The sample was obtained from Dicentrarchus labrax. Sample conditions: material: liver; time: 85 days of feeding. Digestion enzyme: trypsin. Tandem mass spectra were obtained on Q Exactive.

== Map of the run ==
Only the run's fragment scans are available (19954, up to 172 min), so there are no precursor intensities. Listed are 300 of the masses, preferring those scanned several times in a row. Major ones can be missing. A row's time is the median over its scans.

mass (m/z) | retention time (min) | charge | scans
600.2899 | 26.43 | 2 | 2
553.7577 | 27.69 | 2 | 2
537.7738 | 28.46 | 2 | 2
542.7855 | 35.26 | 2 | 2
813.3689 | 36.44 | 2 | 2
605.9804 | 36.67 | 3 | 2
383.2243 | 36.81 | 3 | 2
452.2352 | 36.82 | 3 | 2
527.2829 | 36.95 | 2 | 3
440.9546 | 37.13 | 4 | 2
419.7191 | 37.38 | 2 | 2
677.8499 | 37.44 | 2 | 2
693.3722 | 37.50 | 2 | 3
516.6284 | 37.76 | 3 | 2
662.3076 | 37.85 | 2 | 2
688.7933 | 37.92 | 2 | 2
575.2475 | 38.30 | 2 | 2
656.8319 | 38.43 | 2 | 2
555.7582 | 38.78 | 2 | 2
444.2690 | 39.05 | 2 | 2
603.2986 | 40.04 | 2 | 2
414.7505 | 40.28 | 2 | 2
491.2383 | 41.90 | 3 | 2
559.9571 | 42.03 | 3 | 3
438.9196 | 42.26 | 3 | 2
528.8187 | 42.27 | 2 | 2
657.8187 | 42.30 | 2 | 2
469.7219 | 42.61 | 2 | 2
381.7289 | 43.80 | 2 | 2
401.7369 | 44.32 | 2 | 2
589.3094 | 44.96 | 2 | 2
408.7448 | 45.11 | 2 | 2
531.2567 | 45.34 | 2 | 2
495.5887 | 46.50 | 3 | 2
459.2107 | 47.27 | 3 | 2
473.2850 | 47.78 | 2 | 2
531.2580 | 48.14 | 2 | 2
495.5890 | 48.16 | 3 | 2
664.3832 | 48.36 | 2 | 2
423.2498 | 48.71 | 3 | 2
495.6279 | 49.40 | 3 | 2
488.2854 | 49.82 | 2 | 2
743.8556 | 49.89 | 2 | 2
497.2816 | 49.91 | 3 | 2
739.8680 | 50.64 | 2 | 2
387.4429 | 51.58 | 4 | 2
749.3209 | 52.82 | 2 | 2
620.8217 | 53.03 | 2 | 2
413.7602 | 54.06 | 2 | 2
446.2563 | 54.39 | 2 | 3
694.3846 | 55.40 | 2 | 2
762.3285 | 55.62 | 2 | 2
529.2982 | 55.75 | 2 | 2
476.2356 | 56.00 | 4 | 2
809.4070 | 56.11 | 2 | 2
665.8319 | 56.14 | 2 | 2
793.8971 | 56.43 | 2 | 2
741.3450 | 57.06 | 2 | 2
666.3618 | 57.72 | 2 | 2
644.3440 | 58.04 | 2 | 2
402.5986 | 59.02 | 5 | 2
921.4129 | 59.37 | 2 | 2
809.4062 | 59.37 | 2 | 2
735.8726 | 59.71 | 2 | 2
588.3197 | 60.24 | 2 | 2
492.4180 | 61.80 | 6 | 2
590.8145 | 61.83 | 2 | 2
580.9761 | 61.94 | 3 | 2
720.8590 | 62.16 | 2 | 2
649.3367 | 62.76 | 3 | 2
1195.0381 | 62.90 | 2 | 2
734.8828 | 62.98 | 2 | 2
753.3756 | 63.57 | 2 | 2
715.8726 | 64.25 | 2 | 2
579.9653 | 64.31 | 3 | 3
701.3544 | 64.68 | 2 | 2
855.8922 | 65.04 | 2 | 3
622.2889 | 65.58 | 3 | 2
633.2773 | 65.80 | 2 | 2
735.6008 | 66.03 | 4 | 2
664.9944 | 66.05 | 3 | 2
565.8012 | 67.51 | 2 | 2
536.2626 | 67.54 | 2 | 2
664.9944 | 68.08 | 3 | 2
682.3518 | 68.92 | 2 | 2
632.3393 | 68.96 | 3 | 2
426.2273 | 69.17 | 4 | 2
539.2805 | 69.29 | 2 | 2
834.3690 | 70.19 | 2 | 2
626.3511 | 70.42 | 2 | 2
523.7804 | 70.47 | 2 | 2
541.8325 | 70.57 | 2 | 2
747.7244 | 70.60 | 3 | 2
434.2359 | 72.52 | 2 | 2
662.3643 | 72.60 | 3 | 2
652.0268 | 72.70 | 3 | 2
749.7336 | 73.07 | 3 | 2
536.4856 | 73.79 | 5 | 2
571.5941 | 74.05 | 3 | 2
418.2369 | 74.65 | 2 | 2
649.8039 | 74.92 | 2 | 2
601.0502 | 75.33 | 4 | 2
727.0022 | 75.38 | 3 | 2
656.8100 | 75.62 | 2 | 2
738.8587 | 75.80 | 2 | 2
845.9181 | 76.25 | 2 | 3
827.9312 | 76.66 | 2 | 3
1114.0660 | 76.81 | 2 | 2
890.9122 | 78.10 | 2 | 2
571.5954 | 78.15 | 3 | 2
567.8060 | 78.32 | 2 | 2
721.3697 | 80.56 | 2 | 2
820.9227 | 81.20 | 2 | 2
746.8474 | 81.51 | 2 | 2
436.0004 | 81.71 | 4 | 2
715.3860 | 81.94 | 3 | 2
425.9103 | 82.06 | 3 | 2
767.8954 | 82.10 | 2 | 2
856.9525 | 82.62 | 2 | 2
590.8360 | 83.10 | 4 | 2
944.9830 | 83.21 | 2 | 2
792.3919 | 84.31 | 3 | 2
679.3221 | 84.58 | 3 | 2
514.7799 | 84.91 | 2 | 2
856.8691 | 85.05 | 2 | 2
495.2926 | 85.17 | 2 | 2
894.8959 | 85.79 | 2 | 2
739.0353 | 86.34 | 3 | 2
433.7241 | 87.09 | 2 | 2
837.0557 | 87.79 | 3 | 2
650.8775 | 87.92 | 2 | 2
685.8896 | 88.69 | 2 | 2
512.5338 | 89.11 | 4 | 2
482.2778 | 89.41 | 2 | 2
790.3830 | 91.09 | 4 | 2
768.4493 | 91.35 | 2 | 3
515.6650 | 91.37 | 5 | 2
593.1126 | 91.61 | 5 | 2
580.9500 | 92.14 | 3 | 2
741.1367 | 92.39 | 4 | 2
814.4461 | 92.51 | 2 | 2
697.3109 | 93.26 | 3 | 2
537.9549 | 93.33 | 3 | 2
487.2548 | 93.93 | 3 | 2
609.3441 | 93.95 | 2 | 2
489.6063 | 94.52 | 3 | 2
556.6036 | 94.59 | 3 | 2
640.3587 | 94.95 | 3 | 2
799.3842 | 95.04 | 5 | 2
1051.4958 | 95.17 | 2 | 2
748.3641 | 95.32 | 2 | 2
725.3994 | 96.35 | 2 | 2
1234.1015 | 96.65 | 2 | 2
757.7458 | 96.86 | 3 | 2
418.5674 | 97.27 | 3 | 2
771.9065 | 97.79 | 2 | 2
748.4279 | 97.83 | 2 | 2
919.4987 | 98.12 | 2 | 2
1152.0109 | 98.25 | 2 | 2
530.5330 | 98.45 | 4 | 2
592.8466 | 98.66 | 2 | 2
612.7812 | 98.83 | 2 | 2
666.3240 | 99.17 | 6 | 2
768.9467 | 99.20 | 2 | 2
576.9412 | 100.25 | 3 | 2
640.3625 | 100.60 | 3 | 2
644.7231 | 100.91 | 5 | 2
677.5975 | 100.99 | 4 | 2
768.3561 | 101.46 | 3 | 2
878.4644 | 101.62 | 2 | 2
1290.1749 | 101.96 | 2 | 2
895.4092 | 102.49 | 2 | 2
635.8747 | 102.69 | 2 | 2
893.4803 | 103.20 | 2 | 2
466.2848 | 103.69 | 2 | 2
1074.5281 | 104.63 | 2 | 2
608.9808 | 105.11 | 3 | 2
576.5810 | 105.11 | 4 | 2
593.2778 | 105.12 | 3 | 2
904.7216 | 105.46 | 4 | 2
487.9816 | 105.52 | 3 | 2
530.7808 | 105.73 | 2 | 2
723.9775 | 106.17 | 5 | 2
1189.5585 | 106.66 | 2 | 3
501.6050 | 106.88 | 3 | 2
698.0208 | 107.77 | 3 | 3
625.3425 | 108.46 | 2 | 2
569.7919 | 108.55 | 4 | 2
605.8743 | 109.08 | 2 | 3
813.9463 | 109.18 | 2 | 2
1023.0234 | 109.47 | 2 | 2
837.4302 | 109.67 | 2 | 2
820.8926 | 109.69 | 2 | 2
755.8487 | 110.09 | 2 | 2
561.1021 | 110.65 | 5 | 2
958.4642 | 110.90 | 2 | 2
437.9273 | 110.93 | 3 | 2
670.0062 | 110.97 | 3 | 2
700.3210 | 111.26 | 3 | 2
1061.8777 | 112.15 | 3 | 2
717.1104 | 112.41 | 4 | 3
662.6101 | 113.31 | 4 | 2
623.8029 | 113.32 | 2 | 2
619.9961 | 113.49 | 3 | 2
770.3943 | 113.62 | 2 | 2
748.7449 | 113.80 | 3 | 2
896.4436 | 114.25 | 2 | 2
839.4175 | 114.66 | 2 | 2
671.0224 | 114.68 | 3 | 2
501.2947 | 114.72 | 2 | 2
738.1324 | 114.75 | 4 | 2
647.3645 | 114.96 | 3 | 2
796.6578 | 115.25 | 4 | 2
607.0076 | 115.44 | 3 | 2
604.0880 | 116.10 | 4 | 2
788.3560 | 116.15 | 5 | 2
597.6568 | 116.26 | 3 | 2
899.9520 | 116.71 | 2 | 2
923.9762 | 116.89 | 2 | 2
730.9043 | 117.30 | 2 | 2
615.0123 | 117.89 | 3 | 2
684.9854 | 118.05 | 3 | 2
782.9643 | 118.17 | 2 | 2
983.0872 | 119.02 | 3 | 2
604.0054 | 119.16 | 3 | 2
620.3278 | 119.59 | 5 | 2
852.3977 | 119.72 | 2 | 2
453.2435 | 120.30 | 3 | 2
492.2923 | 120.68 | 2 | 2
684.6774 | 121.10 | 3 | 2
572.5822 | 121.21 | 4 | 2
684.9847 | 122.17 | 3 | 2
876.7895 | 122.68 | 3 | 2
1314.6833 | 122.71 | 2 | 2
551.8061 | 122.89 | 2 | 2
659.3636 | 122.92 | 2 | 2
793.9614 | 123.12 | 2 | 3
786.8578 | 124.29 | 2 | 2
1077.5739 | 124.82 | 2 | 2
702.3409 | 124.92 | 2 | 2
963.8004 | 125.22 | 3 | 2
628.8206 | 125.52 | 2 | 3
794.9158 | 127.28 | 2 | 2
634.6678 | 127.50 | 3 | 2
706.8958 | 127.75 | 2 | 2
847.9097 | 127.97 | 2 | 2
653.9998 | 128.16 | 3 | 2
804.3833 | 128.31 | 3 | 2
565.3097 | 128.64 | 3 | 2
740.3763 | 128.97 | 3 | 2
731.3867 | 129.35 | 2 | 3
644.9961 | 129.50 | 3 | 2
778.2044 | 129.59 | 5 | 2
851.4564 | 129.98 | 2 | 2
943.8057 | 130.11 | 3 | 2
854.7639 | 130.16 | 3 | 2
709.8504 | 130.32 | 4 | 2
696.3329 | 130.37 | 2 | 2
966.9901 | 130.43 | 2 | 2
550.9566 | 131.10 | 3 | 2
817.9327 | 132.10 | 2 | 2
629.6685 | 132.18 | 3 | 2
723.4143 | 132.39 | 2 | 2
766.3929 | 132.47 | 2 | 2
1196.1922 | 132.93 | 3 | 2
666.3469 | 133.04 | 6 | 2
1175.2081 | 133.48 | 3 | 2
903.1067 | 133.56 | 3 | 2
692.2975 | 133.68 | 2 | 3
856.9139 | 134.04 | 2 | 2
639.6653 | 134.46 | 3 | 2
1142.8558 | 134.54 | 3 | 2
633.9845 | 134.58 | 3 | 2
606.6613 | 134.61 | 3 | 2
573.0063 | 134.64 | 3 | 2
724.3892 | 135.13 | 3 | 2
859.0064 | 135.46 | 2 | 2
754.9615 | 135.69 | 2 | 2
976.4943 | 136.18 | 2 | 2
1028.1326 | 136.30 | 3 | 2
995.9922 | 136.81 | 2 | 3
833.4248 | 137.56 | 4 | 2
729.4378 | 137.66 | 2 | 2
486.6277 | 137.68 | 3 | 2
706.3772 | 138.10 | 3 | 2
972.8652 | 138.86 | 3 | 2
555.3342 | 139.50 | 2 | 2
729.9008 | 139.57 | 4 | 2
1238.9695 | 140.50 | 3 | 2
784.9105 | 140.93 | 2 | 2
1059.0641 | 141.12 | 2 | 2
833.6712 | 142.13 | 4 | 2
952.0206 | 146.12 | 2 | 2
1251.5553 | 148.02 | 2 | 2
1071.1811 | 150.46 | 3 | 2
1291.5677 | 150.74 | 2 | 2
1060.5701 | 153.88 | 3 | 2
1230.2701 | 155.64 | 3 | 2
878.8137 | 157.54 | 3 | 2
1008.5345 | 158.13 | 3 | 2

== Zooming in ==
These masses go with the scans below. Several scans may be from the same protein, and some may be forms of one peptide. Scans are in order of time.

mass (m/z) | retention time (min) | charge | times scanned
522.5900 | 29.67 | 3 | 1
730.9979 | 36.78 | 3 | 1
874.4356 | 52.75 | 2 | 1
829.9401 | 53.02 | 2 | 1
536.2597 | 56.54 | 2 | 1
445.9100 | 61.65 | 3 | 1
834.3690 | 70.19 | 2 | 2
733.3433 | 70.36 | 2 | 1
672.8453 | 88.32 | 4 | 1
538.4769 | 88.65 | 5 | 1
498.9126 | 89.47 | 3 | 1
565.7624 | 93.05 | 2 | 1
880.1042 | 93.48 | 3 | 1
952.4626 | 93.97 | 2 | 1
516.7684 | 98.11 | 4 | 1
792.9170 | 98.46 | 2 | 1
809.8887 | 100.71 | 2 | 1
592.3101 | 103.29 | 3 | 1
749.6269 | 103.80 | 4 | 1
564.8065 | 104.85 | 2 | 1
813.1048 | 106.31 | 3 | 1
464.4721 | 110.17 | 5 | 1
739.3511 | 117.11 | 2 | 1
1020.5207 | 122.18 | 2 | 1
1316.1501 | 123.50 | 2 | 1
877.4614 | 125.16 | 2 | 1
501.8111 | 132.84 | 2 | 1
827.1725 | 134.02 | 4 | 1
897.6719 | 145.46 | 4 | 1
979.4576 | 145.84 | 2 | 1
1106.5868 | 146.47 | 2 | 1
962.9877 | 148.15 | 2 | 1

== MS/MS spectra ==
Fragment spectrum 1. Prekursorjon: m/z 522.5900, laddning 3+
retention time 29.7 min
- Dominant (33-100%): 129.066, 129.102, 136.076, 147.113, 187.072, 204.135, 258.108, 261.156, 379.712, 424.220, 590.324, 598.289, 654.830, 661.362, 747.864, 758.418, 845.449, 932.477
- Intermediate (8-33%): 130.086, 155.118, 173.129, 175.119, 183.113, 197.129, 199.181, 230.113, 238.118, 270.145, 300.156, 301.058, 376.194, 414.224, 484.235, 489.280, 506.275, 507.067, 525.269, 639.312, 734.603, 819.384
Peptide: AGELIDRGDNTYGGK, probability 0.99
Protein: Sterol carrier protein 2 (scp2a, A0A8P4KG57)
Peak assignments: 147.113 y1+; 204.135 y2+; 261.156 y3+; 424.220 y4+; 525.269 y5+; 639.312 y6+; 484.235 y9++; 598.289 y11++; 654.830 y12++; 747.864 y14++; 129.066 b2+; 258.108 b3+; 129.102 y1-H2O+; 130.086 y1-NH3+; 230.113 a3+; 187.072 internal-GE; 300.156 internal-GEL; 136.076 Y immonium

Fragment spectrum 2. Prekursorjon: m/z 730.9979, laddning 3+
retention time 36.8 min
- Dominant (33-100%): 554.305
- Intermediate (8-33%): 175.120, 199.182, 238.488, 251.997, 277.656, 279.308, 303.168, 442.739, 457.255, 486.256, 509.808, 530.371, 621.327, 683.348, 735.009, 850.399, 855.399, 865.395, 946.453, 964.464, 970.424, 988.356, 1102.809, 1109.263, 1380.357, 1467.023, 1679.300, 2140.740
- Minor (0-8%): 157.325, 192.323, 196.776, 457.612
Peptide: unidentified

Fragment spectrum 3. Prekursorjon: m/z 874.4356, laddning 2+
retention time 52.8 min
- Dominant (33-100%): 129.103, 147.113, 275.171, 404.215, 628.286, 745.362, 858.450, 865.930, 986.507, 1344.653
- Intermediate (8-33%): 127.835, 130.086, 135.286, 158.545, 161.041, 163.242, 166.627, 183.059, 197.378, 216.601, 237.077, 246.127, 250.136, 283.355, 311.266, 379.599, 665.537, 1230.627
Peptide: ERVC(cam)SLIQSGVDEGAK, probability 0.90
Protein: Methylmalonate-semialdehyde/malonate-semialdehyde dehydrogenase [acylating], mitochondrial (A0A8C4EXU7)
Peak assignments: 147.113 y1+; 275.171 y3+; 404.215 y4+; 745.362 b6+; 858.450 b7+; 986.507 b8+; 1344.653 b12+; 129.103 y1-H2O+; 130.086 y1-NH3+; 865.930 parent-NH3++

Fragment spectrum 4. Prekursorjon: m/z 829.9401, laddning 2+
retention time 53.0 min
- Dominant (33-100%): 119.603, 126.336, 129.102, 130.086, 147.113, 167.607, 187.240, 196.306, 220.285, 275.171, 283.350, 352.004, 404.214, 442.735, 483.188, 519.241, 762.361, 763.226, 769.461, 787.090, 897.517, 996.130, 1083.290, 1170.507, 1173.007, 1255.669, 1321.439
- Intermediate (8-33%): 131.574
Peptide: ARVESLIQSGVDEGAK, probability 0.90
Protein: a variant or close relative of Methylmalonate-semialdehyde/malonate-semialdehyde dehydrogenase [acylating], mitochondrial (A0A8C4EXU7)
Peak assignments: 147.113 y1+; 275.171 y3+; 404.214 y4+; 519.241 y5+; 762.361 y8+; 769.461 b7+; 897.517 b8+; 1255.669 b12+; 129.102 y1-H2O+; 130.086 y1-NH3+

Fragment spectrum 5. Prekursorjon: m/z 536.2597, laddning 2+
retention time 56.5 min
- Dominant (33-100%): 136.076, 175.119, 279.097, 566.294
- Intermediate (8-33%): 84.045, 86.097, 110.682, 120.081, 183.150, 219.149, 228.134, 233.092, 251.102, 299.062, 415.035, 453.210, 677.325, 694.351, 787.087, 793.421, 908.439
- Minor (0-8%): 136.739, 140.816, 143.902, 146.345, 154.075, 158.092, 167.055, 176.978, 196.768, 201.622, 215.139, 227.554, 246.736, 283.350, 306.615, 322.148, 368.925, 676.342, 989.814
Peptide: YDVQLYDR, probability 0.99
Protein: SEC23 interacting protein (sec23ip, A0A8C4E8B8)
Peak assignments: 175.119 y1+; 453.210 y3+; 566.294 y4+; 694.351 y5+; 793.421 y6+; 908.439 y7+; 279.097 b2+; 158.092 y1-NH3+; 676.342 y5-H2O+; 677.325 y5-NH3+; 251.102 a2+; 228.134 internal-VQ; 84.045 Q-NH3 immonium; 86.097 L/I immonium; 136.076 Y immonium

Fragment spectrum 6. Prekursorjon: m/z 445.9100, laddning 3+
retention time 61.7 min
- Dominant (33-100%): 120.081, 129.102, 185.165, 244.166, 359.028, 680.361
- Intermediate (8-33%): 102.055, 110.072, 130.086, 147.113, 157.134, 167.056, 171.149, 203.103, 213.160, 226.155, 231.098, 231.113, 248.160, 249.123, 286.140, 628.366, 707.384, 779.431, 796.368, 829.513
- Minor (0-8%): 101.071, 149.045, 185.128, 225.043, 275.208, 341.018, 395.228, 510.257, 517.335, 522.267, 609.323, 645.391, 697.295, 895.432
Peptide: EFTEALQELKK, probability 0.99
Protein: MacroH2A.1 histone (LOC127364742, A0A8C4ESS2)
Peak assignments: 147.113 y1+; 275.208 y2+; 517.335 y4+; 645.391 y5+; 829.513 y7+; 129.102 y1-H2O+; 130.086 y1-NH3+; 628.366 y5-NH3+; 102.055 a1+; 249.123 a2+; 101.071 Q immonium; 120.081 F immonium
Looks chimeric with: LVAVDFTK (2+, m/z 446.76): 213.160 b2+; 248.160 y2+; 395.228 y3+; 510.257 y4+; 609.323 y5+; 680.361 y6+; 779.431 y7+

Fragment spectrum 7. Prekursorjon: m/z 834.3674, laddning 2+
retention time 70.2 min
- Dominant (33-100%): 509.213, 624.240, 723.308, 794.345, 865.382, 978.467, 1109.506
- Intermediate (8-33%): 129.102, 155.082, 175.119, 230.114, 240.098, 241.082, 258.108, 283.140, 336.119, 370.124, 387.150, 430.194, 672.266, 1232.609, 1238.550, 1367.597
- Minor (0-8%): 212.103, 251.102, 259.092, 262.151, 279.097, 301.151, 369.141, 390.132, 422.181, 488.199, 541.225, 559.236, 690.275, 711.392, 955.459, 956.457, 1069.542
Peptide: ATQEEMLAAVDSC(cam)SR, probability 0.90
Protein: Methylmalonate-semialdehyde/malonate-semialdehyde dehydrogenase [acylating], mitochondrial (A0A8C4EXU7)
Peak assignments: 175.119 y1+; 262.151 y2+; 422.181 y3+; 509.213 y4+; 624.240 y5+; 723.308 y6+; 794.345 y7+; 865.382 y8+; 978.467 y9+; 1109.506 y10+; 1238.550 y11+; 1367.597 y12+; 301.151 b3+; 430.194 b4+; 559.236 b5+; 690.275 b6+; 155.082 b2-H2O+; 283.140 b3-H2O+; 541.225 b5-H2O+; 672.266 b6-H2O+; 212.103 internal-TQ-H2O; 230.114 internal-TQ; 240.098 internal-QE-H2O; 241.082 internal-EE-H2O; 258.108 internal-QE; 259.092 internal-EE; 369.141 internal-QEE-H2O; 387.150 internal-QEE; 390.132 internal-EEM; 488.199 internal-TQEE

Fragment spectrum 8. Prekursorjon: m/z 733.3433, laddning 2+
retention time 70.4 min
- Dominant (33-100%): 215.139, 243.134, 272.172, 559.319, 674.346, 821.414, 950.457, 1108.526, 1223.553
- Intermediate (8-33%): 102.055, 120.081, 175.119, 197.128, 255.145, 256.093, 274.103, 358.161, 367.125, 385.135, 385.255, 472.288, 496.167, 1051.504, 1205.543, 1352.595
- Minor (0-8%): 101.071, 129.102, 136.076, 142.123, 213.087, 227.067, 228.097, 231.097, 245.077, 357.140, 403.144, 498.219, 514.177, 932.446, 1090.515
Peptide: unidentified

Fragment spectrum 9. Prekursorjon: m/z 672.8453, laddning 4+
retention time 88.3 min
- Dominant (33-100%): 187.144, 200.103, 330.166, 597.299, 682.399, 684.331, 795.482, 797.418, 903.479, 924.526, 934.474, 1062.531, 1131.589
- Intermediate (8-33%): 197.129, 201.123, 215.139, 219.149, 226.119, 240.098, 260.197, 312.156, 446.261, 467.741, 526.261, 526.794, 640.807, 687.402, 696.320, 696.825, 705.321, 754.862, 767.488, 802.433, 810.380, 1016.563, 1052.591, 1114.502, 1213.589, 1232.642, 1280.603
Peptide: KRPQTALEQQVESMGAHLSAYTSR, probability 0.99
Protein: Mitochondrial-processing peptidase subunit beta (QCR1, E6ZFV8)
Peak assignments: 526.261 y4+; 597.299 y5+; 684.331 y6+; 797.418 y7+; 934.474 y8+; 467.741 y8++; 1062.531 y10+; 1280.603 y12+; 640.807 y12++; 705.321 y13++; 754.862 y14++; 682.399 b6+; 795.482 b7+; 924.526 b8+; 1052.591 b9+; 526.794 b9++; 696.320 y13-H2O++; 810.380 y15-NH3++; 767.488 a7+; 201.123 internal-LS; 226.119 internal-PQ; 696.825 y13-H2O++ iso1

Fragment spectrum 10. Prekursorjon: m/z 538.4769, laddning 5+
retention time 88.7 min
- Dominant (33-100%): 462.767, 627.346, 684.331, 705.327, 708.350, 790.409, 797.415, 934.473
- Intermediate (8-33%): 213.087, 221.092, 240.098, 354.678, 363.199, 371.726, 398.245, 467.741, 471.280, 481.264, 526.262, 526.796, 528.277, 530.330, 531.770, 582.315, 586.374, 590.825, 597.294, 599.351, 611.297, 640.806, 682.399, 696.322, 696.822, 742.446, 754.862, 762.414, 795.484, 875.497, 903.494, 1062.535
The same neutral mass as scan 9, in a different charge state and at about the same time. Recurring here: scan 9's y6+, y7+, y8+, y8++, y10+, y12++, y13++ and y14++.
Peptide: KRPQTALEQQVESMGAHLSAYTSR, probability 0.99
Protein: Mitochondrial-processing peptidase subunit beta (QCR1, E6ZFV8)
Peak assignments: 363.199 y3+; 526.262 y4+; 597.294 y5+; 684.331 y6+; 797.415 y7+; 934.473 y8+; 467.741 y8++; 1062.535 y10+; 531.770 y10++; 640.806 y12++; 705.327 y13++; 754.862 y14++; 682.399 b6+; 795.484 b7+; 398.245 b7++; 462.767 b8++; 526.796 b9++; 590.825 b10++; 696.322 y13-H2O++; 582.315 b10-NH3++; 696.822 y13-H2O++ iso1
Looks chimeric with: REEIVYLPC(cam)IYR (3+, m/z 537.62): 528.277 b4+; 611.297 y4+; 627.346 b5+; 708.350 y5+; 790.409 b6+; 903.494 b7+

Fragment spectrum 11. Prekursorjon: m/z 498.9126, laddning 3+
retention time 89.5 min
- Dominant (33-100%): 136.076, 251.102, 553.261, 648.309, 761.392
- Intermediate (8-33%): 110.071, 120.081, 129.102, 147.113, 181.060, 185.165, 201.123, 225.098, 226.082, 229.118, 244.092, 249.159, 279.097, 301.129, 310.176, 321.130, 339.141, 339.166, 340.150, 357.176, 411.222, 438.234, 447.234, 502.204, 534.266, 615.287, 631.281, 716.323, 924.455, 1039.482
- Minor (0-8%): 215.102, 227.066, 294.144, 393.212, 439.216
Peptide: QDLVDYINSHYK, probability 0.99
Protein: Mitochondrial-processing peptidase subunit beta (QCR1, E6ZFV8)
Peak assignments: 147.113 y1+; 310.176 y2+; 447.234 y3+; 534.266 y4+; 648.309 y5+; 761.392 y6+; 924.455 y7+; 1039.482 y8+; 244.092 b2+; 357.176 b3+; 129.102 y1-H2O+; 631.281 y5-NH3+; 226.082 b2-H2O+; 227.066 b2-NH3+; 339.166 b3-H2O+; 340.150 b3-NH3+; 438.234 b4-H2O+; 439.216 b4-NH3+; 553.261 b5-H2O+; 716.323 b6-H2O+; 201.123 internal-DL-CO; 215.102 internal-VD; 225.098 internal-SH; 229.118 internal-DL; 251.102 internal-DY-CO; 279.097 internal-DY; 301.129 internal-HY; 321.130 internal-NSH-H2O; 339.141 internal-NSH; 502.204 internal-NSHY; 110.071 H immonium; 136.076 Y immonium

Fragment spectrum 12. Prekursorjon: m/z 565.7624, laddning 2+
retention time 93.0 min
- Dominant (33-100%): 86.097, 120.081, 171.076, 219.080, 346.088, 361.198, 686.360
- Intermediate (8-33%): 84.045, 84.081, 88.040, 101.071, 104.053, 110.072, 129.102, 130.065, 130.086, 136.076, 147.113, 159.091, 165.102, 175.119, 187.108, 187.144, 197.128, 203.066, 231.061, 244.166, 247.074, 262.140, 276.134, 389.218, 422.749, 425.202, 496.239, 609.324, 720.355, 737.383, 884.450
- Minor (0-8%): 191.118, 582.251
Peptide: DMFQIAYDK, probability 0.99
Protein: Atypical kinase COQ8A, mitochondrial (coq8aa, A0A8C4E9I2)
Peak assignments: 147.113 y1+; 262.140 y2+; 425.202 y3+; 496.239 y4+; 609.324 y5+; 737.383 y6+; 884.450 y7+; 247.074 b2+; 129.102 y1-H2O+; 130.086 y1-NH3+; 720.355 y6-NH3+; 88.040 a1+; 219.080 a2+; 276.134 internal-FQ; 389.218 internal-FQI; 84.045 Q-NH3 immonium; 84.081 K-NH3 immonium; 86.097 L/I immonium; 101.071 Q immonium; 104.053 M immonium; 120.081 F immonium; 136.076 Y immonium

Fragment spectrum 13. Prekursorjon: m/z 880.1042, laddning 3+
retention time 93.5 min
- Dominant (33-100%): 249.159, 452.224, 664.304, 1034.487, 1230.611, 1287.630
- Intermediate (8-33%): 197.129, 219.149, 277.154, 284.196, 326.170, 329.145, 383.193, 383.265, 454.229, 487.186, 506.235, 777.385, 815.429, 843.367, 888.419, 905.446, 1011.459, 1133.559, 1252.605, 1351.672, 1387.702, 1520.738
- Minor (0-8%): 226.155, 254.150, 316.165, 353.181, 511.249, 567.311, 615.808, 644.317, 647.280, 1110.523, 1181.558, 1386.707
Peptide: YIYDKC(cam)PAVAAVGPVEQLPDYNR, probability 0.99
Protein: Mitochondrial-processing peptidase subunit beta (QCR1, E6ZFV8)
Peak assignments: 452.224 y3+; 664.304 y5+; 777.385 y6+; 905.446 y7+; 1034.487 y8+; 1133.559 y9+; 1230.611 y10+; 615.808 y10++; 1287.630 y11+; 644.317 y11++; 1386.707 y12+; 277.154 b2+; 843.367 b6+; 1011.459 b8+; 506.235 b8++; 1110.523 b9+; 1181.558 b10+; 1252.605 b11+; 1351.672 b12+; 647.280 y5-NH3+; 888.419 y7-NH3+; 249.159 a2+; 197.129 internal-PV; 254.150 internal-VGP; 326.170 internal-PVE; 383.193 internal-GPVE; 454.229 internal-PVEQ; 567.311 internal-PVEQL; 1387.702 y12+ iso1

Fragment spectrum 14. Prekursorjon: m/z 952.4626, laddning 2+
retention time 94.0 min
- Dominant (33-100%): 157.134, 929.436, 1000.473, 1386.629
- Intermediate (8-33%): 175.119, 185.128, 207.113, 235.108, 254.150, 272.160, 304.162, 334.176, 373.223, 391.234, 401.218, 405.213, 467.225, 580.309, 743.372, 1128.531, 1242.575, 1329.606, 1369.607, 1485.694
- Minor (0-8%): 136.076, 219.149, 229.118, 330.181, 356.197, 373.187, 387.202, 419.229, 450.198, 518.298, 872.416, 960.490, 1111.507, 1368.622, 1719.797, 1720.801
Peptide: AISFVGSNQAGEYIYER, probability 0.99
Protein: Methylmalonate-semialdehyde/malonate-semialdehyde dehydrogenase [acylating], mitochondrial (A0A8C4EXU7)
Peak assignments: 175.119 y1+; 304.162 y2+; 467.225 y3+; 580.309 y4+; 743.372 y5+; 872.416 y6+; 929.436 y7+; 1000.473 y8+; 1128.531 y9+; 1242.575 y10+; 1329.606 y11+; 1386.629 y12+; 1485.694 y13+; 1719.797 y15+; 185.128 b2+; 272.160 b3+; 419.229 b4+; 518.298 b5+; 450.198 y3-NH3+; 1111.507 y9-NH3+; 1368.622 y12-H2O+; 1369.607 y12-NH3+; 254.150 b3-H2O+; 401.218 b4-H2O+; 157.134 a2+; 391.234 a4+; 207.113 internal-SF-CO; 235.108 internal-SF; 334.176 internal-SFV; 136.076 Y immonium; 1720.801 y15+ iso1

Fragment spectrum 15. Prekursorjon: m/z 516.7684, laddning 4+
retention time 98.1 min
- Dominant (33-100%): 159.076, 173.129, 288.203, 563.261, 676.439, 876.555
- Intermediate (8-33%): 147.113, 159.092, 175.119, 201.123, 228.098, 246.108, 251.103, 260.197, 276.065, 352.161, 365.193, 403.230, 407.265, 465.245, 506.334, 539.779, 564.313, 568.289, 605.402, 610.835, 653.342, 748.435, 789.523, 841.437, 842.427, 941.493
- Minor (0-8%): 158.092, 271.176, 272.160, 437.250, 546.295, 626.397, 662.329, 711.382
Peptide: VDHLVFMVHGIGPVC(cam)DLR, probability 0.99
Protein: SEC23 interacting protein (sec23ip, A0A8C4E8B8)
Peak assignments: 175.119 y1+; 288.203 y2+; 403.230 y3+; 563.261 y4+; 662.329 y5+; 352.161 b3+; 465.245 b4+; 564.313 b5+; 711.382 b6+; 842.427 b7+; 941.493 b8+; 539.779 b9++; 568.289 b10++; 653.342 b12++; 158.092 y1-NH3+; 271.176 y2-NH3+; 437.250 a4+; 276.065 internal-C(cam)D; 365.193 internal-HGIG

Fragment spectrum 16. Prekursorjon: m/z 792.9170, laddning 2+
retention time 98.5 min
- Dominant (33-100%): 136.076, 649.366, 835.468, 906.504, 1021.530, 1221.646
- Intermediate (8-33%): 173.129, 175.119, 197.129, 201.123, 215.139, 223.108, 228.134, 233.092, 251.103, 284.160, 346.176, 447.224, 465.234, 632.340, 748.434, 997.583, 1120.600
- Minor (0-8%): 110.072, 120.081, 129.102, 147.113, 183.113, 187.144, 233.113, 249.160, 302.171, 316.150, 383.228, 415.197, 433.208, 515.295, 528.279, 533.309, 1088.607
Peptide: YSITVDASVPYTIR, probability 0.99
Protein: Serpin peptidase inhibitor, clade G (C1 inhibitor), member 1 (serping1, A0A8C4IUI1)
Peak assignments: 175.119 y1+; 649.366 y5+; 748.434 y6+; 835.468 y7+; 906.504 y8+; 1021.530 y9+; 1120.600 y10+; 1221.646 y11+; 251.103 b2+; 465.234 b4+; 632.340 y5-NH3+; 233.092 b2-H2O+; 346.176 b3-H2O+; 447.224 b4-H2O+; 223.108 a2+; 173.129 internal-SI-CO; 183.113 internal-SI-H2O; 187.144 internal-IT-CO; 197.129 internal-VP; 201.123 internal-SI; 215.139 internal-IT; 284.160 internal-SVP; 302.171 internal-SIT; 316.150 internal-TVD; 136.076 Y immonium

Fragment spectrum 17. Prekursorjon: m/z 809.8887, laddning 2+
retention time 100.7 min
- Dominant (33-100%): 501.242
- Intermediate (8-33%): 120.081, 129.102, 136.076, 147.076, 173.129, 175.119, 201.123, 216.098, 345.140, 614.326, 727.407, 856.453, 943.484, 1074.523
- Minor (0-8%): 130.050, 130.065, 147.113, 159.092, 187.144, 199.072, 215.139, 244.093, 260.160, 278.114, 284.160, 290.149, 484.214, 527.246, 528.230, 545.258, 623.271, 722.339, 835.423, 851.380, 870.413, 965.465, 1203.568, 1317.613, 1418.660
Peptide: SITNEMSELIPNDR, probability 0.99
Protein: Crystallin, lambda 1 (cryl1, A0A8C4EZ84)
Peak assignments: 175.119 y1+; 290.149 y2+; 501.242 y4+; 614.326 y5+; 727.407 y6+; 856.453 y7+; 943.484 y8+; 1074.523 y9+; 1203.568 y10+; 1317.613 y11+; 1418.660 y12+; 201.123 b2+; 545.258 b5+; 484.214 y4-NH3+; 284.160 b3-H2O+; 527.246 b5-H2O+; 528.230 b5-NH3+; 173.129 a2+; 187.144 internal-IT-CO; 215.139 internal-IT; 216.098 internal-TN; 244.093 internal-NE; 345.140 internal-TNE

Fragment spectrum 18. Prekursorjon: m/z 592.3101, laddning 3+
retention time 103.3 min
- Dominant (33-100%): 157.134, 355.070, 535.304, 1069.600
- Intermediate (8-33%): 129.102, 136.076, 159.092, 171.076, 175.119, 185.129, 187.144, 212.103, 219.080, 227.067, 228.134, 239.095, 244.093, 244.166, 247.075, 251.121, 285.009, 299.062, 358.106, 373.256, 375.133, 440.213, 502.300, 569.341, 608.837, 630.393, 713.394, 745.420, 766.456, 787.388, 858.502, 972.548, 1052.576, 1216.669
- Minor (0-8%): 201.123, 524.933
Peptide: ALQDMFPNLDKEVVR, probability 0.99
Protein: Toll interacting protein (tollip, A0A8P4KDU9)
Peak assignments: 175.119 y1+; 373.256 y3+; 502.300 y4+; 630.393 y5+; 745.420 y6+; 858.502 y7+; 972.548 y8+; 1069.600 y9+; 535.304 y9++; 1216.669 y10+; 608.837 y10++; 185.129 b2+; 1052.576 y9-NH3+; 787.388 y13-NH3++; 157.134 a2+; 212.103 internal-PN; 219.080 internal-DM-CO; 228.134 internal-NL; 244.093 internal-QD; 247.075 internal-DM; 375.133 internal-QDM; 440.213 internal-PNLD

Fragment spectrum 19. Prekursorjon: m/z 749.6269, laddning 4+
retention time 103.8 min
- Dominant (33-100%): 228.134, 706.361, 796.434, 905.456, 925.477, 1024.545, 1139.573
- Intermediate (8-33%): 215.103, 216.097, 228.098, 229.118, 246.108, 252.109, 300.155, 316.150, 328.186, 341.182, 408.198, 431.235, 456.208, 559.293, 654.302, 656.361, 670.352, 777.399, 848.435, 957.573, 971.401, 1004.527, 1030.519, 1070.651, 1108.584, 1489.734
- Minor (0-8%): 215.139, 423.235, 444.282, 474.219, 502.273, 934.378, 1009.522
Peptide: NHGVVM(ox)PDANKENTINQLVGAAFGAAGQR, probability 0.45; or NHGVVM(ox)PDANKENTLNQLVGAAFGAAGQR, probability 0.45
Mass alone cannot separate the I and L versions.
Protein: Methylmalonate-semialdehyde/malonate-semialdehyde dehydrogenase [acylating], mitochondrial (A0A8C4EXU7)
Peak assignments for the leading candidate: 431.235 y4+; 502.273 y5+; 559.293 y6+; 706.361 y7+; 777.399 y8+; 848.435 y9+; 905.456 y10+; 1004.527 y11+; 252.109 b2+; 408.198 b4+; 654.302 b6+; 228.134 internal-VGA

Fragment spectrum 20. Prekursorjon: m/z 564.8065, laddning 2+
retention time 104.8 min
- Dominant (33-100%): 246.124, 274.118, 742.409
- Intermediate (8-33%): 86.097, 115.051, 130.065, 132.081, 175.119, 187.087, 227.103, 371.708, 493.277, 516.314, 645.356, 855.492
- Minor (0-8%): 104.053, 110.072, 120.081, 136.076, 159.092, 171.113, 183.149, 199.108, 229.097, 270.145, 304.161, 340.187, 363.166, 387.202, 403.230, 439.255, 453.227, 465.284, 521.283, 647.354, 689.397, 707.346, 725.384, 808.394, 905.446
Peptide: SWLPELVER, probability 0.99
Protein: Methylmalonate-semialdehyde/malonate-semialdehyde dehydrogenase [acylating], mitochondrial (A0A8C4EXU7)
Peak assignments: 175.119 y1+; 304.161 y2+; 403.230 y3+; 516.314 y4+; 645.356 y5+; 742.409 y6+; 371.708 y6++; 855.492 y7+; 274.118 b2+; 387.202 b3+; 725.384 y6-NH3+; 246.124 a2+; 199.108 internal-PE-CO; 227.103 internal-PE; 340.187 internal-LPE; 439.255 internal-PELV; 86.097 L/I immonium; 159.092 W immonium

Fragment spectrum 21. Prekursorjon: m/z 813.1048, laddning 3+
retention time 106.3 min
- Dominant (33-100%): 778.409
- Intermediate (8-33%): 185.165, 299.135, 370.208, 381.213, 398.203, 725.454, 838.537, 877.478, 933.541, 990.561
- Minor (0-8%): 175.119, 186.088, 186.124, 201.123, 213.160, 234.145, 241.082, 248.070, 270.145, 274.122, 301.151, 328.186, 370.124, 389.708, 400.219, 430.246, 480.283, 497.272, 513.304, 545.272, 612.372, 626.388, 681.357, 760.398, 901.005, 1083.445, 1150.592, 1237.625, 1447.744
Peptide: LVGKDVILSSSTSC(cam)LVPSNVFSK, probability 0.99
Protein: Crystallin, lambda 1 (cryl1, A0A8C4EZ84)
Peak assignments: 234.145 y2+; 381.213 y3+; 480.283 y4+; 681.357 y6+; 778.409 y7+; 389.708 y7++; 877.478 y8+; 990.561 y9+; 1150.592 y10+; 1237.625 y11+; 213.160 b2+; 513.304 b5+; 612.372 b6+; 725.454 b7+; 838.537 b8+; 1447.744 b14+; 760.398 y7-H2O+; 185.165 a2+; 186.124 internal-GK; 201.123 internal-LS; 248.070 internal-SC(cam); 274.122 internal-C(cam)L; 299.135 internal-PSN; 301.151 internal-GKD; 328.186 internal-DVI; 398.203 internal-VPSN; 400.219 internal-VGKD; 545.272 internal-PSNVF

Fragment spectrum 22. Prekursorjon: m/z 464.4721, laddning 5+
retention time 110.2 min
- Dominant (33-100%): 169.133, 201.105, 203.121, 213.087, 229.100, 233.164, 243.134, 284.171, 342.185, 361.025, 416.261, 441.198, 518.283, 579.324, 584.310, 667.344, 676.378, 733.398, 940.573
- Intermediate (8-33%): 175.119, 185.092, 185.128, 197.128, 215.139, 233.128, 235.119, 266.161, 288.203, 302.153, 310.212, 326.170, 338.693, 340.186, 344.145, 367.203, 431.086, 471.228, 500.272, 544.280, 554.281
Peptide: IEPMILPDLDLKPVLIPHHK, probability 0.90
Protein: SEC23 interacting protein (sec23ip, A0A8C4E8B8)
Peak assignments: 284.171 y2+; 518.283 y4+; 940.573 y8+; 243.134 b2+; 340.186 b3+; 471.228 b4+; 584.310 b5+; 266.161 y2-H2O+; 500.272 y4-H2O+; 215.139 a2+; 310.212 internal-PVL; 326.170 internal-LPD; 342.185 internal-PMI; 344.145 internal-DLD; 441.198 internal-PDLD; 554.281 internal-PDLDL; 667.344 internal-PMILPD

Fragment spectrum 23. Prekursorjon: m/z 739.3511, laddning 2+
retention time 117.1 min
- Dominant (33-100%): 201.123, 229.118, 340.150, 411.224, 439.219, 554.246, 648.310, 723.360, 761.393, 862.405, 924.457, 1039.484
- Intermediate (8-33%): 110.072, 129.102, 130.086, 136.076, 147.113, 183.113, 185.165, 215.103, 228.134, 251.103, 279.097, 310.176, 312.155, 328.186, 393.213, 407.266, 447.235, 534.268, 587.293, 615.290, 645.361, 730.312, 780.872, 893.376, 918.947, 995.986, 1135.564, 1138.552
Compared with scan 11, this peptide measures about 17.03 Da lighter. Shared peaks include scan 11's y1+, y2+, y3+, y4+, y5+, y6+, y7+ and y8+. Moved by the same mass: that scan's b3+ to 340.150.
Peptide: (pyro)-QDLVDYINSHYK, probability 0.99
Protein: Mitochondrial-processing peptidase subunit beta (QCR1, E6ZFV8)
Peak assignments: 147.113 y1+; 310.176 y2+; 447.235 y3+; 534.268 y4+; 648.310 y5+; 761.393 y6+; 924.457 y7+; 1039.484 y8+; 1138.552 y9+; 340.150 b3+; 439.219 b4+; 554.246 b5+; 129.102 y1-H2O+; 130.086 y1-NH3+; 312.155 a3+; 411.224 a4+; 201.123 internal-DL-CO; 215.103 internal-VD; 228.134 internal-IN; 229.118 internal-DL; 251.103 internal-DY-CO; 279.097 internal-DY; 328.186 internal-DLV; 110.072 H immonium; 136.076 Y immonium

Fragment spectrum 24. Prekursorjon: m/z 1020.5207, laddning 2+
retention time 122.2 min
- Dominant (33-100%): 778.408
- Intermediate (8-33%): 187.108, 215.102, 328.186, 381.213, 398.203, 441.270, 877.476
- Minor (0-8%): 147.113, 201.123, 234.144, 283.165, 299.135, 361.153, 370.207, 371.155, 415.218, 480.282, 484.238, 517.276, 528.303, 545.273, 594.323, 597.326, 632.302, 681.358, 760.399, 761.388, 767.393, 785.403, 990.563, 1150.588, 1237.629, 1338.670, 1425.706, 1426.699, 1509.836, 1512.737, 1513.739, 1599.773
Against scan 21, this peptide measures about 397.27 Da lighter. Recurring here: that scan's y3+, y4+, y6+, y7+, y8+, y9+, y10+ and y11+. Shifted by that mass: that scan's b6+ to 215.102 (b2+ here), b7+ to 328.186 (b3+ here), b8+ to 441.270 (b4+ here).
Peptide: DVILSSSTSC(cam)LVPSNVFSK, probability 0.99
Protein: Crystallin, lambda 1 (cryl1, A0A8C4EZ84)
Peak assignments: 147.113 y1+; 234.144 y2+; 381.213 y3+; 480.282 y4+; 594.323 y5+; 681.358 y6+; 778.408 y7+; 877.476 y8+; 990.563 y9+; 1150.588 y10+; 1237.629 y11+; 1338.670 y12+; 1425.706 y13+; 1512.737 y14+; 1599.773 y15+; 215.102 b2+; 328.186 b3+; 441.270 b4+; 528.303 b5+; 760.399 y7-H2O+; 761.388 y7-NH3+; 597.326 b6-H2O+; 785.403 b8-H2O+; 187.108 a2+; 201.123 internal-LS; 299.135 internal-PSN; 361.153 internal-SC(cam)L; 398.203 internal-VPSN; 545.273 internal-PSNVF; 632.302 internal-PSNVFS; 1426.699 y13+ iso1; 1513.739 y14+ iso1

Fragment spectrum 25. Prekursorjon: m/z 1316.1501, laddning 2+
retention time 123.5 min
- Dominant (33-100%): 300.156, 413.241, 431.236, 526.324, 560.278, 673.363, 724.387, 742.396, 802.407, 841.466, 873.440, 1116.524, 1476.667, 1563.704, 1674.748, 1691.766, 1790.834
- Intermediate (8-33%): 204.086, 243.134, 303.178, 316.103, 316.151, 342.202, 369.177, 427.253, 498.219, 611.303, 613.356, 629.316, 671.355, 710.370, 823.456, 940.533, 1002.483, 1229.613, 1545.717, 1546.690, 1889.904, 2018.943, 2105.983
Peptide: AVELLSEVVQSC(cam)SLNEAEIEQQR, probability 0.99
Protein: Mitochondrial-processing peptidase subunit beta (QCR1, E6ZFV8)
Peak assignments: 303.178 y2+; 431.236 y3+; 560.278 y4+; 673.363 y5+; 802.407 y6+; 873.440 y7+; 1002.483 y8+; 1116.524 y9+; 1229.613 y10+; 1476.667 y12+; 1563.704 y13+; 1691.766 y14+; 1790.834 y15+; 1889.904 y16+; 2018.943 y17+; 2105.983 y18+; 300.156 b3+; 413.241 b4+; 526.324 b5+; 613.356 b6+; 742.396 b7+; 841.466 b8+; 940.533 b9+; 1546.690 y13-NH3+; 1674.748 y14-NH3+; 724.387 b7-H2O+; 823.456 b8-H2O+; 243.134 internal-EL; 316.151 internal-SEV; 342.202 internal-VEL

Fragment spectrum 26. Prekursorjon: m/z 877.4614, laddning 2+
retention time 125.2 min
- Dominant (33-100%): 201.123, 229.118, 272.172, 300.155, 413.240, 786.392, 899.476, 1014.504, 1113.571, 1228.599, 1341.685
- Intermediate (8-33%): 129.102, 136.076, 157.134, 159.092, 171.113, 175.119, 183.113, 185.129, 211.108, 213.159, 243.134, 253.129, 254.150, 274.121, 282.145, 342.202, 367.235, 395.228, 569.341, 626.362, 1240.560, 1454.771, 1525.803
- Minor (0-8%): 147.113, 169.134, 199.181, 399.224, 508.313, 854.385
Peptide: EVALLDVDIC(cam)GPSIPR, probability 0.99
Protein: NUBP iron-sulfur cluster assembly factor 1, cytosolic (NUBP1, A0A8P4K7D4)
Peak assignments: 175.119 y1+; 272.172 y2+; 569.341 y5+; 626.362 y6+; 786.392 y7+; 899.476 y8+; 1014.504 y9+; 1113.571 y10+; 1228.599 y11+; 1341.685 y12+; 1454.771 y13+; 1525.803 y14+; 229.118 b2+; 300.155 b3+; 413.240 b4+; 211.108 b2-H2O+; 282.145 b3-H2O+; 395.228 b4-H2O+; 508.313 b5-H2O+; 201.123 a2+; 157.134 internal-AL-CO; 171.113 internal-VA; 185.129 internal-AL; 274.121 internal-IC(cam); 342.202 internal-LLD

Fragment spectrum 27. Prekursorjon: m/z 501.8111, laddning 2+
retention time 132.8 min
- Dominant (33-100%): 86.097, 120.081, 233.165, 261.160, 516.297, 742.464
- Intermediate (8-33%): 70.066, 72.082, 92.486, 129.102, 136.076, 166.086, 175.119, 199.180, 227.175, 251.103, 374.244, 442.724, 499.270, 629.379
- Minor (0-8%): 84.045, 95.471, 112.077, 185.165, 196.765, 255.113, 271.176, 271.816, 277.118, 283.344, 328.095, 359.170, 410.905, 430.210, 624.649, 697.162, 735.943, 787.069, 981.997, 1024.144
Peptide: FLLLPMIR, probability 0.98
Protein: NAD(P)-binding domain-containing protein (LOC127376329, A0A8P4FZS4)
Peak assignments: 175.119 y1+; 516.297 y4+; 629.379 y5+; 742.464 y6+; 261.160 b2+; 374.244 b3+; 271.176 y2-NH3+; 499.270 y4-NH3+; 233.165 a2+; 199.180 internal-LL-CO; 227.175 internal-LL; 70.066 P immonium; 86.097 L/I immonium; 120.081 F immonium

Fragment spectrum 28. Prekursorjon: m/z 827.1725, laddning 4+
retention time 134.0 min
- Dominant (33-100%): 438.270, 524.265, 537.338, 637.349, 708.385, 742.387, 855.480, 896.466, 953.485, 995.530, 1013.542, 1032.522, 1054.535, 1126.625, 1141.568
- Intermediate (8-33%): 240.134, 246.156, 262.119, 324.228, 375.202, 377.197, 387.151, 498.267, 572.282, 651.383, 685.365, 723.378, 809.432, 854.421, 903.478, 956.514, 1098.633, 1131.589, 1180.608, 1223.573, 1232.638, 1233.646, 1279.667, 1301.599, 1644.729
Peptide: AIYHSLGLTGIPIINVNNNC(cam)STGSTALFMAR, probability 0.99
Protein: Sterol carrier protein 2 (scp2a, A0A8P4KG57)
Peak assignments: 246.156 y2+; 377.197 y3+; 524.265 y4+; 637.349 y5+; 708.385 y6+; 809.432 y7+; 896.466 y8+; 953.485 y9+; 1054.535 y10+; 1141.568 y11+; 1301.599 y12+; 572.282 b5+; 685.365 b6+; 742.387 b7+; 855.480 b8+; 956.514 b9+; 1013.542 b10+; 1126.625 b11+; 995.530 b10-H2O+; 498.267 b10-H2O++; 1098.633 a11+; 324.228 internal-IPI; 438.270 internal-PIIN; 537.338 internal-PIINV; 651.383 internal-PIINVN

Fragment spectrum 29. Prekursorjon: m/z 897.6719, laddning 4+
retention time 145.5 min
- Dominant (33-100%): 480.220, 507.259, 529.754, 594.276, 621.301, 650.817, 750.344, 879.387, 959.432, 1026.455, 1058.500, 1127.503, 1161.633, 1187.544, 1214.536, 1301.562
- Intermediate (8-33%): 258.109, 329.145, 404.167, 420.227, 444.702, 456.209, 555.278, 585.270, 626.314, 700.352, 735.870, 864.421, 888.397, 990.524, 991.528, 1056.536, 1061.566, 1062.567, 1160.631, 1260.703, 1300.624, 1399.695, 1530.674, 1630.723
Peptide: EHHLENQAVEIVAQEMVTDLSSTFEENSC(cam)IK, probability 0.99
Protein: Sterol carrier protein 2 (scp2a, A0A8P4KG57)
Peak assignments: 420.227 y3+; 507.259 y4+; 621.301 y5+; 750.344 y6+; 879.387 y7+; 1026.455 y8+; 1127.503 y9+; 1214.536 y10+; 1301.562 y11+; 1630.723 y14+; 404.167 b3+; 888.397 b7+; 444.702 b7++; 959.432 b8+; 480.220 b8++; 1058.500 b9+; 529.754 b9++; 1187.544 b10+; 594.276 b10++; 1300.624 b11+; 650.817 b11++; 1399.695 b12+; 700.352 b12++; 735.870 b13++; 864.421 b15++; 585.270 b10-H2O++; 258.109 internal-QE; 329.145 internal-AQE

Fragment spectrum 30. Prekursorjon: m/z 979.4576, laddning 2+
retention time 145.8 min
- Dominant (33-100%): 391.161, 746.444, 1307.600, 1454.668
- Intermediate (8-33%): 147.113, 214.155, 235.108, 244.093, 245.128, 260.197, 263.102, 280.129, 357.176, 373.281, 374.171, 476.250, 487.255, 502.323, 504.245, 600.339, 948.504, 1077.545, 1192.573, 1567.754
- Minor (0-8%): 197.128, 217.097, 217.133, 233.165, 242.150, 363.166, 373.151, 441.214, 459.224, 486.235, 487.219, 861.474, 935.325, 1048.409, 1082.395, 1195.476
Peptide: FDQLFDDESDPFELLK, probability 0.99
Protein: SERPINE1 mRNA binding protein 1a (serbp1a, A0A8C4HD50)
Peak assignments: 147.113 y1+; 260.197 y2+; 373.281 y3+; 502.323 y4+; 746.444 y6+; 861.474 y7+; 948.504 y8+; 1077.545 y9+; 1192.573 y10+; 1307.600 y11+; 1454.668 y12+; 1567.754 y13+; 263.102 b2+; 391.161 b3+; 504.245 b4+; 373.151 b3-H2O+; 486.235 b4-H2O+; 487.219 b4-NH3+; 235.108 a2+; 363.166 a3+; 476.250 a4+; 214.155 internal-QL-CO; 217.133 internal-PF-CO; 242.150 internal-QL; 244.093 internal-DQ; 245.128 internal-PF; 357.176 internal-DQL; 374.171 internal-PFE; 487.255 internal-PFEL; 600.339 internal-PFELL

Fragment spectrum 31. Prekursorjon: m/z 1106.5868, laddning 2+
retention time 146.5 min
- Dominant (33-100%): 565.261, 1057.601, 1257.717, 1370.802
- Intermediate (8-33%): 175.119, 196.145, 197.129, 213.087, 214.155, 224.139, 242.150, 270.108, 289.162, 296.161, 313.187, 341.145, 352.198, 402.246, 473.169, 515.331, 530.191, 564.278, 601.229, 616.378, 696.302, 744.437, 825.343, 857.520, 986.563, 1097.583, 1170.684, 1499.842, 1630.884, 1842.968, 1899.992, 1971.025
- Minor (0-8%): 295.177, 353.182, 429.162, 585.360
Peptide: QLAGPDMEISLAELQTILNR, probability 0.99
Protein: Calpain-1 catalytic subunit (capn1, A0A8C4HFM4)
Peak assignments: 175.119 y1+; 289.162 y2+; 402.246 y3+; 515.331 y4+; 616.378 y5+; 744.437 y6+; 857.520 y7+; 986.563 y8+; 1057.601 y9+; 1170.684 y10+; 1257.717 y11+; 1370.802 y12+; 1499.842 y13+; 1630.884 y14+; 1842.968 y16+; 1899.992 y17+; 1971.025 y18+; 242.150 b2+; 313.187 b3+; 224.139 b2-H2O+; 295.177 b3-H2O+; 296.161 b3-NH3+; 352.198 b4-H2O+; 353.182 b4-NH3+; 564.278 b6-H2O+; 565.261 b6-NH3+; 696.302 b7-NH3+; 825.343 b8-NH3+; 214.155 a2+; 1097.583 parent-H2O++; 213.087 internal-PD; 270.108 internal-GPD; 341.145 internal-AGPD; 473.169 internal-PDME

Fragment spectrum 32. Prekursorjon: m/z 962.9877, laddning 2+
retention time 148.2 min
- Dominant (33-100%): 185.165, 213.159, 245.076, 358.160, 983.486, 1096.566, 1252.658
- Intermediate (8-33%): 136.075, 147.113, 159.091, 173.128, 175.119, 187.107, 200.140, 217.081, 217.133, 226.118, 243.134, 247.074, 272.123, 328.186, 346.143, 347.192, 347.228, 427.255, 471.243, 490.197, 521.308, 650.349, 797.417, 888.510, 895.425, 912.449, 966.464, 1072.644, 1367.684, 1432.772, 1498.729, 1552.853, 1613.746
Peptide: VLVDMDGVLADFEGGFLK, probability 0.99
Protein: Uncharacterized protein (LOC127373485, A0A8P4JZK4)
Peak assignments: 147.113 y1+; 521.308 y5+; 650.349 y6+; 797.417 y7+; 912.449 y8+; 983.486 y9+; 1096.566 y10+; 1252.658 y12+; 1367.684 y13+; 1498.729 y14+; 1613.746 y15+; 213.159 b2+; 427.255 b4+; 895.425 y8-NH3+; 966.464 y9-NH3+; 185.165 a2+; 247.074 internal-DM; 272.123 internal-DGV; 328.186 internal-LVD; 346.143 internal-VDM

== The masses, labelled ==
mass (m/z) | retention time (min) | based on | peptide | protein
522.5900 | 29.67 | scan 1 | AGELIDRGDNTYGGK | scp2a
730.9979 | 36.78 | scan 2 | unknown | -
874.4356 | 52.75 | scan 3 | ERVC(cam)SLIQSGVDEGAK | Methylmalonate-semialdehyde/malonate-semialdehyde dehydrogenase [acylating], mitochondrial (A0A8C4EXU7)
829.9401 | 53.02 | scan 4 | ARVESLIQSGVDEGAK | a variant or close relative of Methylmalonate-semialdehyde/malonate-semialdehyde dehydrogenase [acylating], mitochondrial (A0A8C4EXU7)
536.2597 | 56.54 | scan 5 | YDVQLYDR | sec23ip
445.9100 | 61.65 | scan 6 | EFTEALQELKK | MacroH2A.1 histone (A0A8C4ESS2)
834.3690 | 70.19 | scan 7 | ATQEEMLAAVDSC(cam)SR | Methylmalonate-semialdehyde/malonate-semialdehyde dehydrogenase [acylating], mitochondrial (A0A8C4EXU7)
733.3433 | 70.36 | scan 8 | unknown | -
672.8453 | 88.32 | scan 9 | KRPQTALEQQVESMGAHLSAYTSR | QCR1
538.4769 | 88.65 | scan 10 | KRPQTALEQQVESMGAHLSAYTSR | QCR1
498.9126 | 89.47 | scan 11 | QDLVDYINSHYK | QCR1
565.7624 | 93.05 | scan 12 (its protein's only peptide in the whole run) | DMFQIAYDK | coq8aa (rests on one peptide)
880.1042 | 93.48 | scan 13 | YIYDKC(cam)PAVAAVGPVEQLPDYNR | QCR1
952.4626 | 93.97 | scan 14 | AISFVGSNQAGEYIYER | Methylmalonate-semialdehyde/malonate-semialdehyde dehydrogenase [acylating], mitochondrial (A0A8C4EXU7)
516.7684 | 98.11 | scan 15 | VDHLVFMVHGIGPVC(cam)DLR | sec23ip
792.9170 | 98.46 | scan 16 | YSITVDASVPYTIR | serping1
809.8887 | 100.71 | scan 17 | SITNEMSELIPNDR | cryl1
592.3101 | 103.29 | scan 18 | ALQDMFPNLDKEVVR | tollip
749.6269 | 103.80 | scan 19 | NHGVVM(ox)PDANKENTINQLVGAAFGAAGQR (I or L uncertain) | Methylmalonate-semialdehyde/malonate-semialdehyde dehydrogenase [acylating], mitochondrial (A0A8C4EXU7)
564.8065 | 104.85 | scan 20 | SWLPELVER | Methylmalonate-semialdehyde/malonate-semialdehyde dehydrogenase [acylating], mitochondrial (A0A8C4EXU7)
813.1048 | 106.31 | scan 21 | LVGKDVILSSSTSC(cam)LVPSNVFSK | cryl1
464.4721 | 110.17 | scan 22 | IEPMILPDLDLKPVLIPHHK | sec23ip
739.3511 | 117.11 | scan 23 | (pyro)-QDLVDYINSHYK | QCR1
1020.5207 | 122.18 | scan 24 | DVILSSSTSC(cam)LVPSNVFSK | cryl1
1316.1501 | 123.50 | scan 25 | AVELLSEVVQSC(cam)SLNEAEIEQQR | QCR1
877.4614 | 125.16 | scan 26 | EVALLDVDIC(cam)GPSIPR | NUBP1
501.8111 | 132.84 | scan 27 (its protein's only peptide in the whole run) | FLLLPMIR | NAD(P)-binding domain-containing protein (A0A8P4FZS4) (rests on one peptide)
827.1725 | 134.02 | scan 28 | AIYHSLGLTGIPIINVNNNC(cam)STGSTALFMAR | scp2a
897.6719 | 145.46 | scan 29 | EHHLENQAVEIVAQEMVTDLSSTFEENSC(cam)IK | scp2a
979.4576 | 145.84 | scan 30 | FDQLFDDESDPFELLK | serbp1a
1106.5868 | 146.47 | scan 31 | QLAGPDMEISLAELQTILNR | capn1
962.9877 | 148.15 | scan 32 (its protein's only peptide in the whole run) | VLVDMDGVLADFEGGFLK | Uncharacterized protein (A0A8P4JZK4) (rests on one peptide)

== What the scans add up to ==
- Scans 1, 28 and 29: 3 peptides of Sterol carrier protein 2 (scp2a, A0A8P4KG57). These scans cover residues 55-85, 231-261 and 314-328 of its 522 residues.
- Scans 3, 4, 7, 14, 19 and 20: 6 peptides of Methylmalonate-semialdehyde/malonate-semialdehyde dehydrogenase [acylating], mitochondrial (A0A8C4EXU7) or of its close relatives.
- Scans 5, 15 and 22: 3 peptides of SEC23 interacting protein (sec23ip, A0A8C4E8B8). These scans cover residues 306-313, 430-447 and 805-824 of its 969 residues.
- Scans 9, 10, 11, 13, 23 and 25: 4 peptides of Mitochondrial-processing peptidase subunit beta (QCR1, E6ZFV8). These scans cover residues 101-124, 141-163, 212-223 and 446-468 of its 478 residues.
- Scans 17, 21 and 24: 3 peptides of Crystallin, lambda 1 (cryl1, A0A8C4EZ84). These scans cover residues 112-134 and 280-293 of its 317 residues.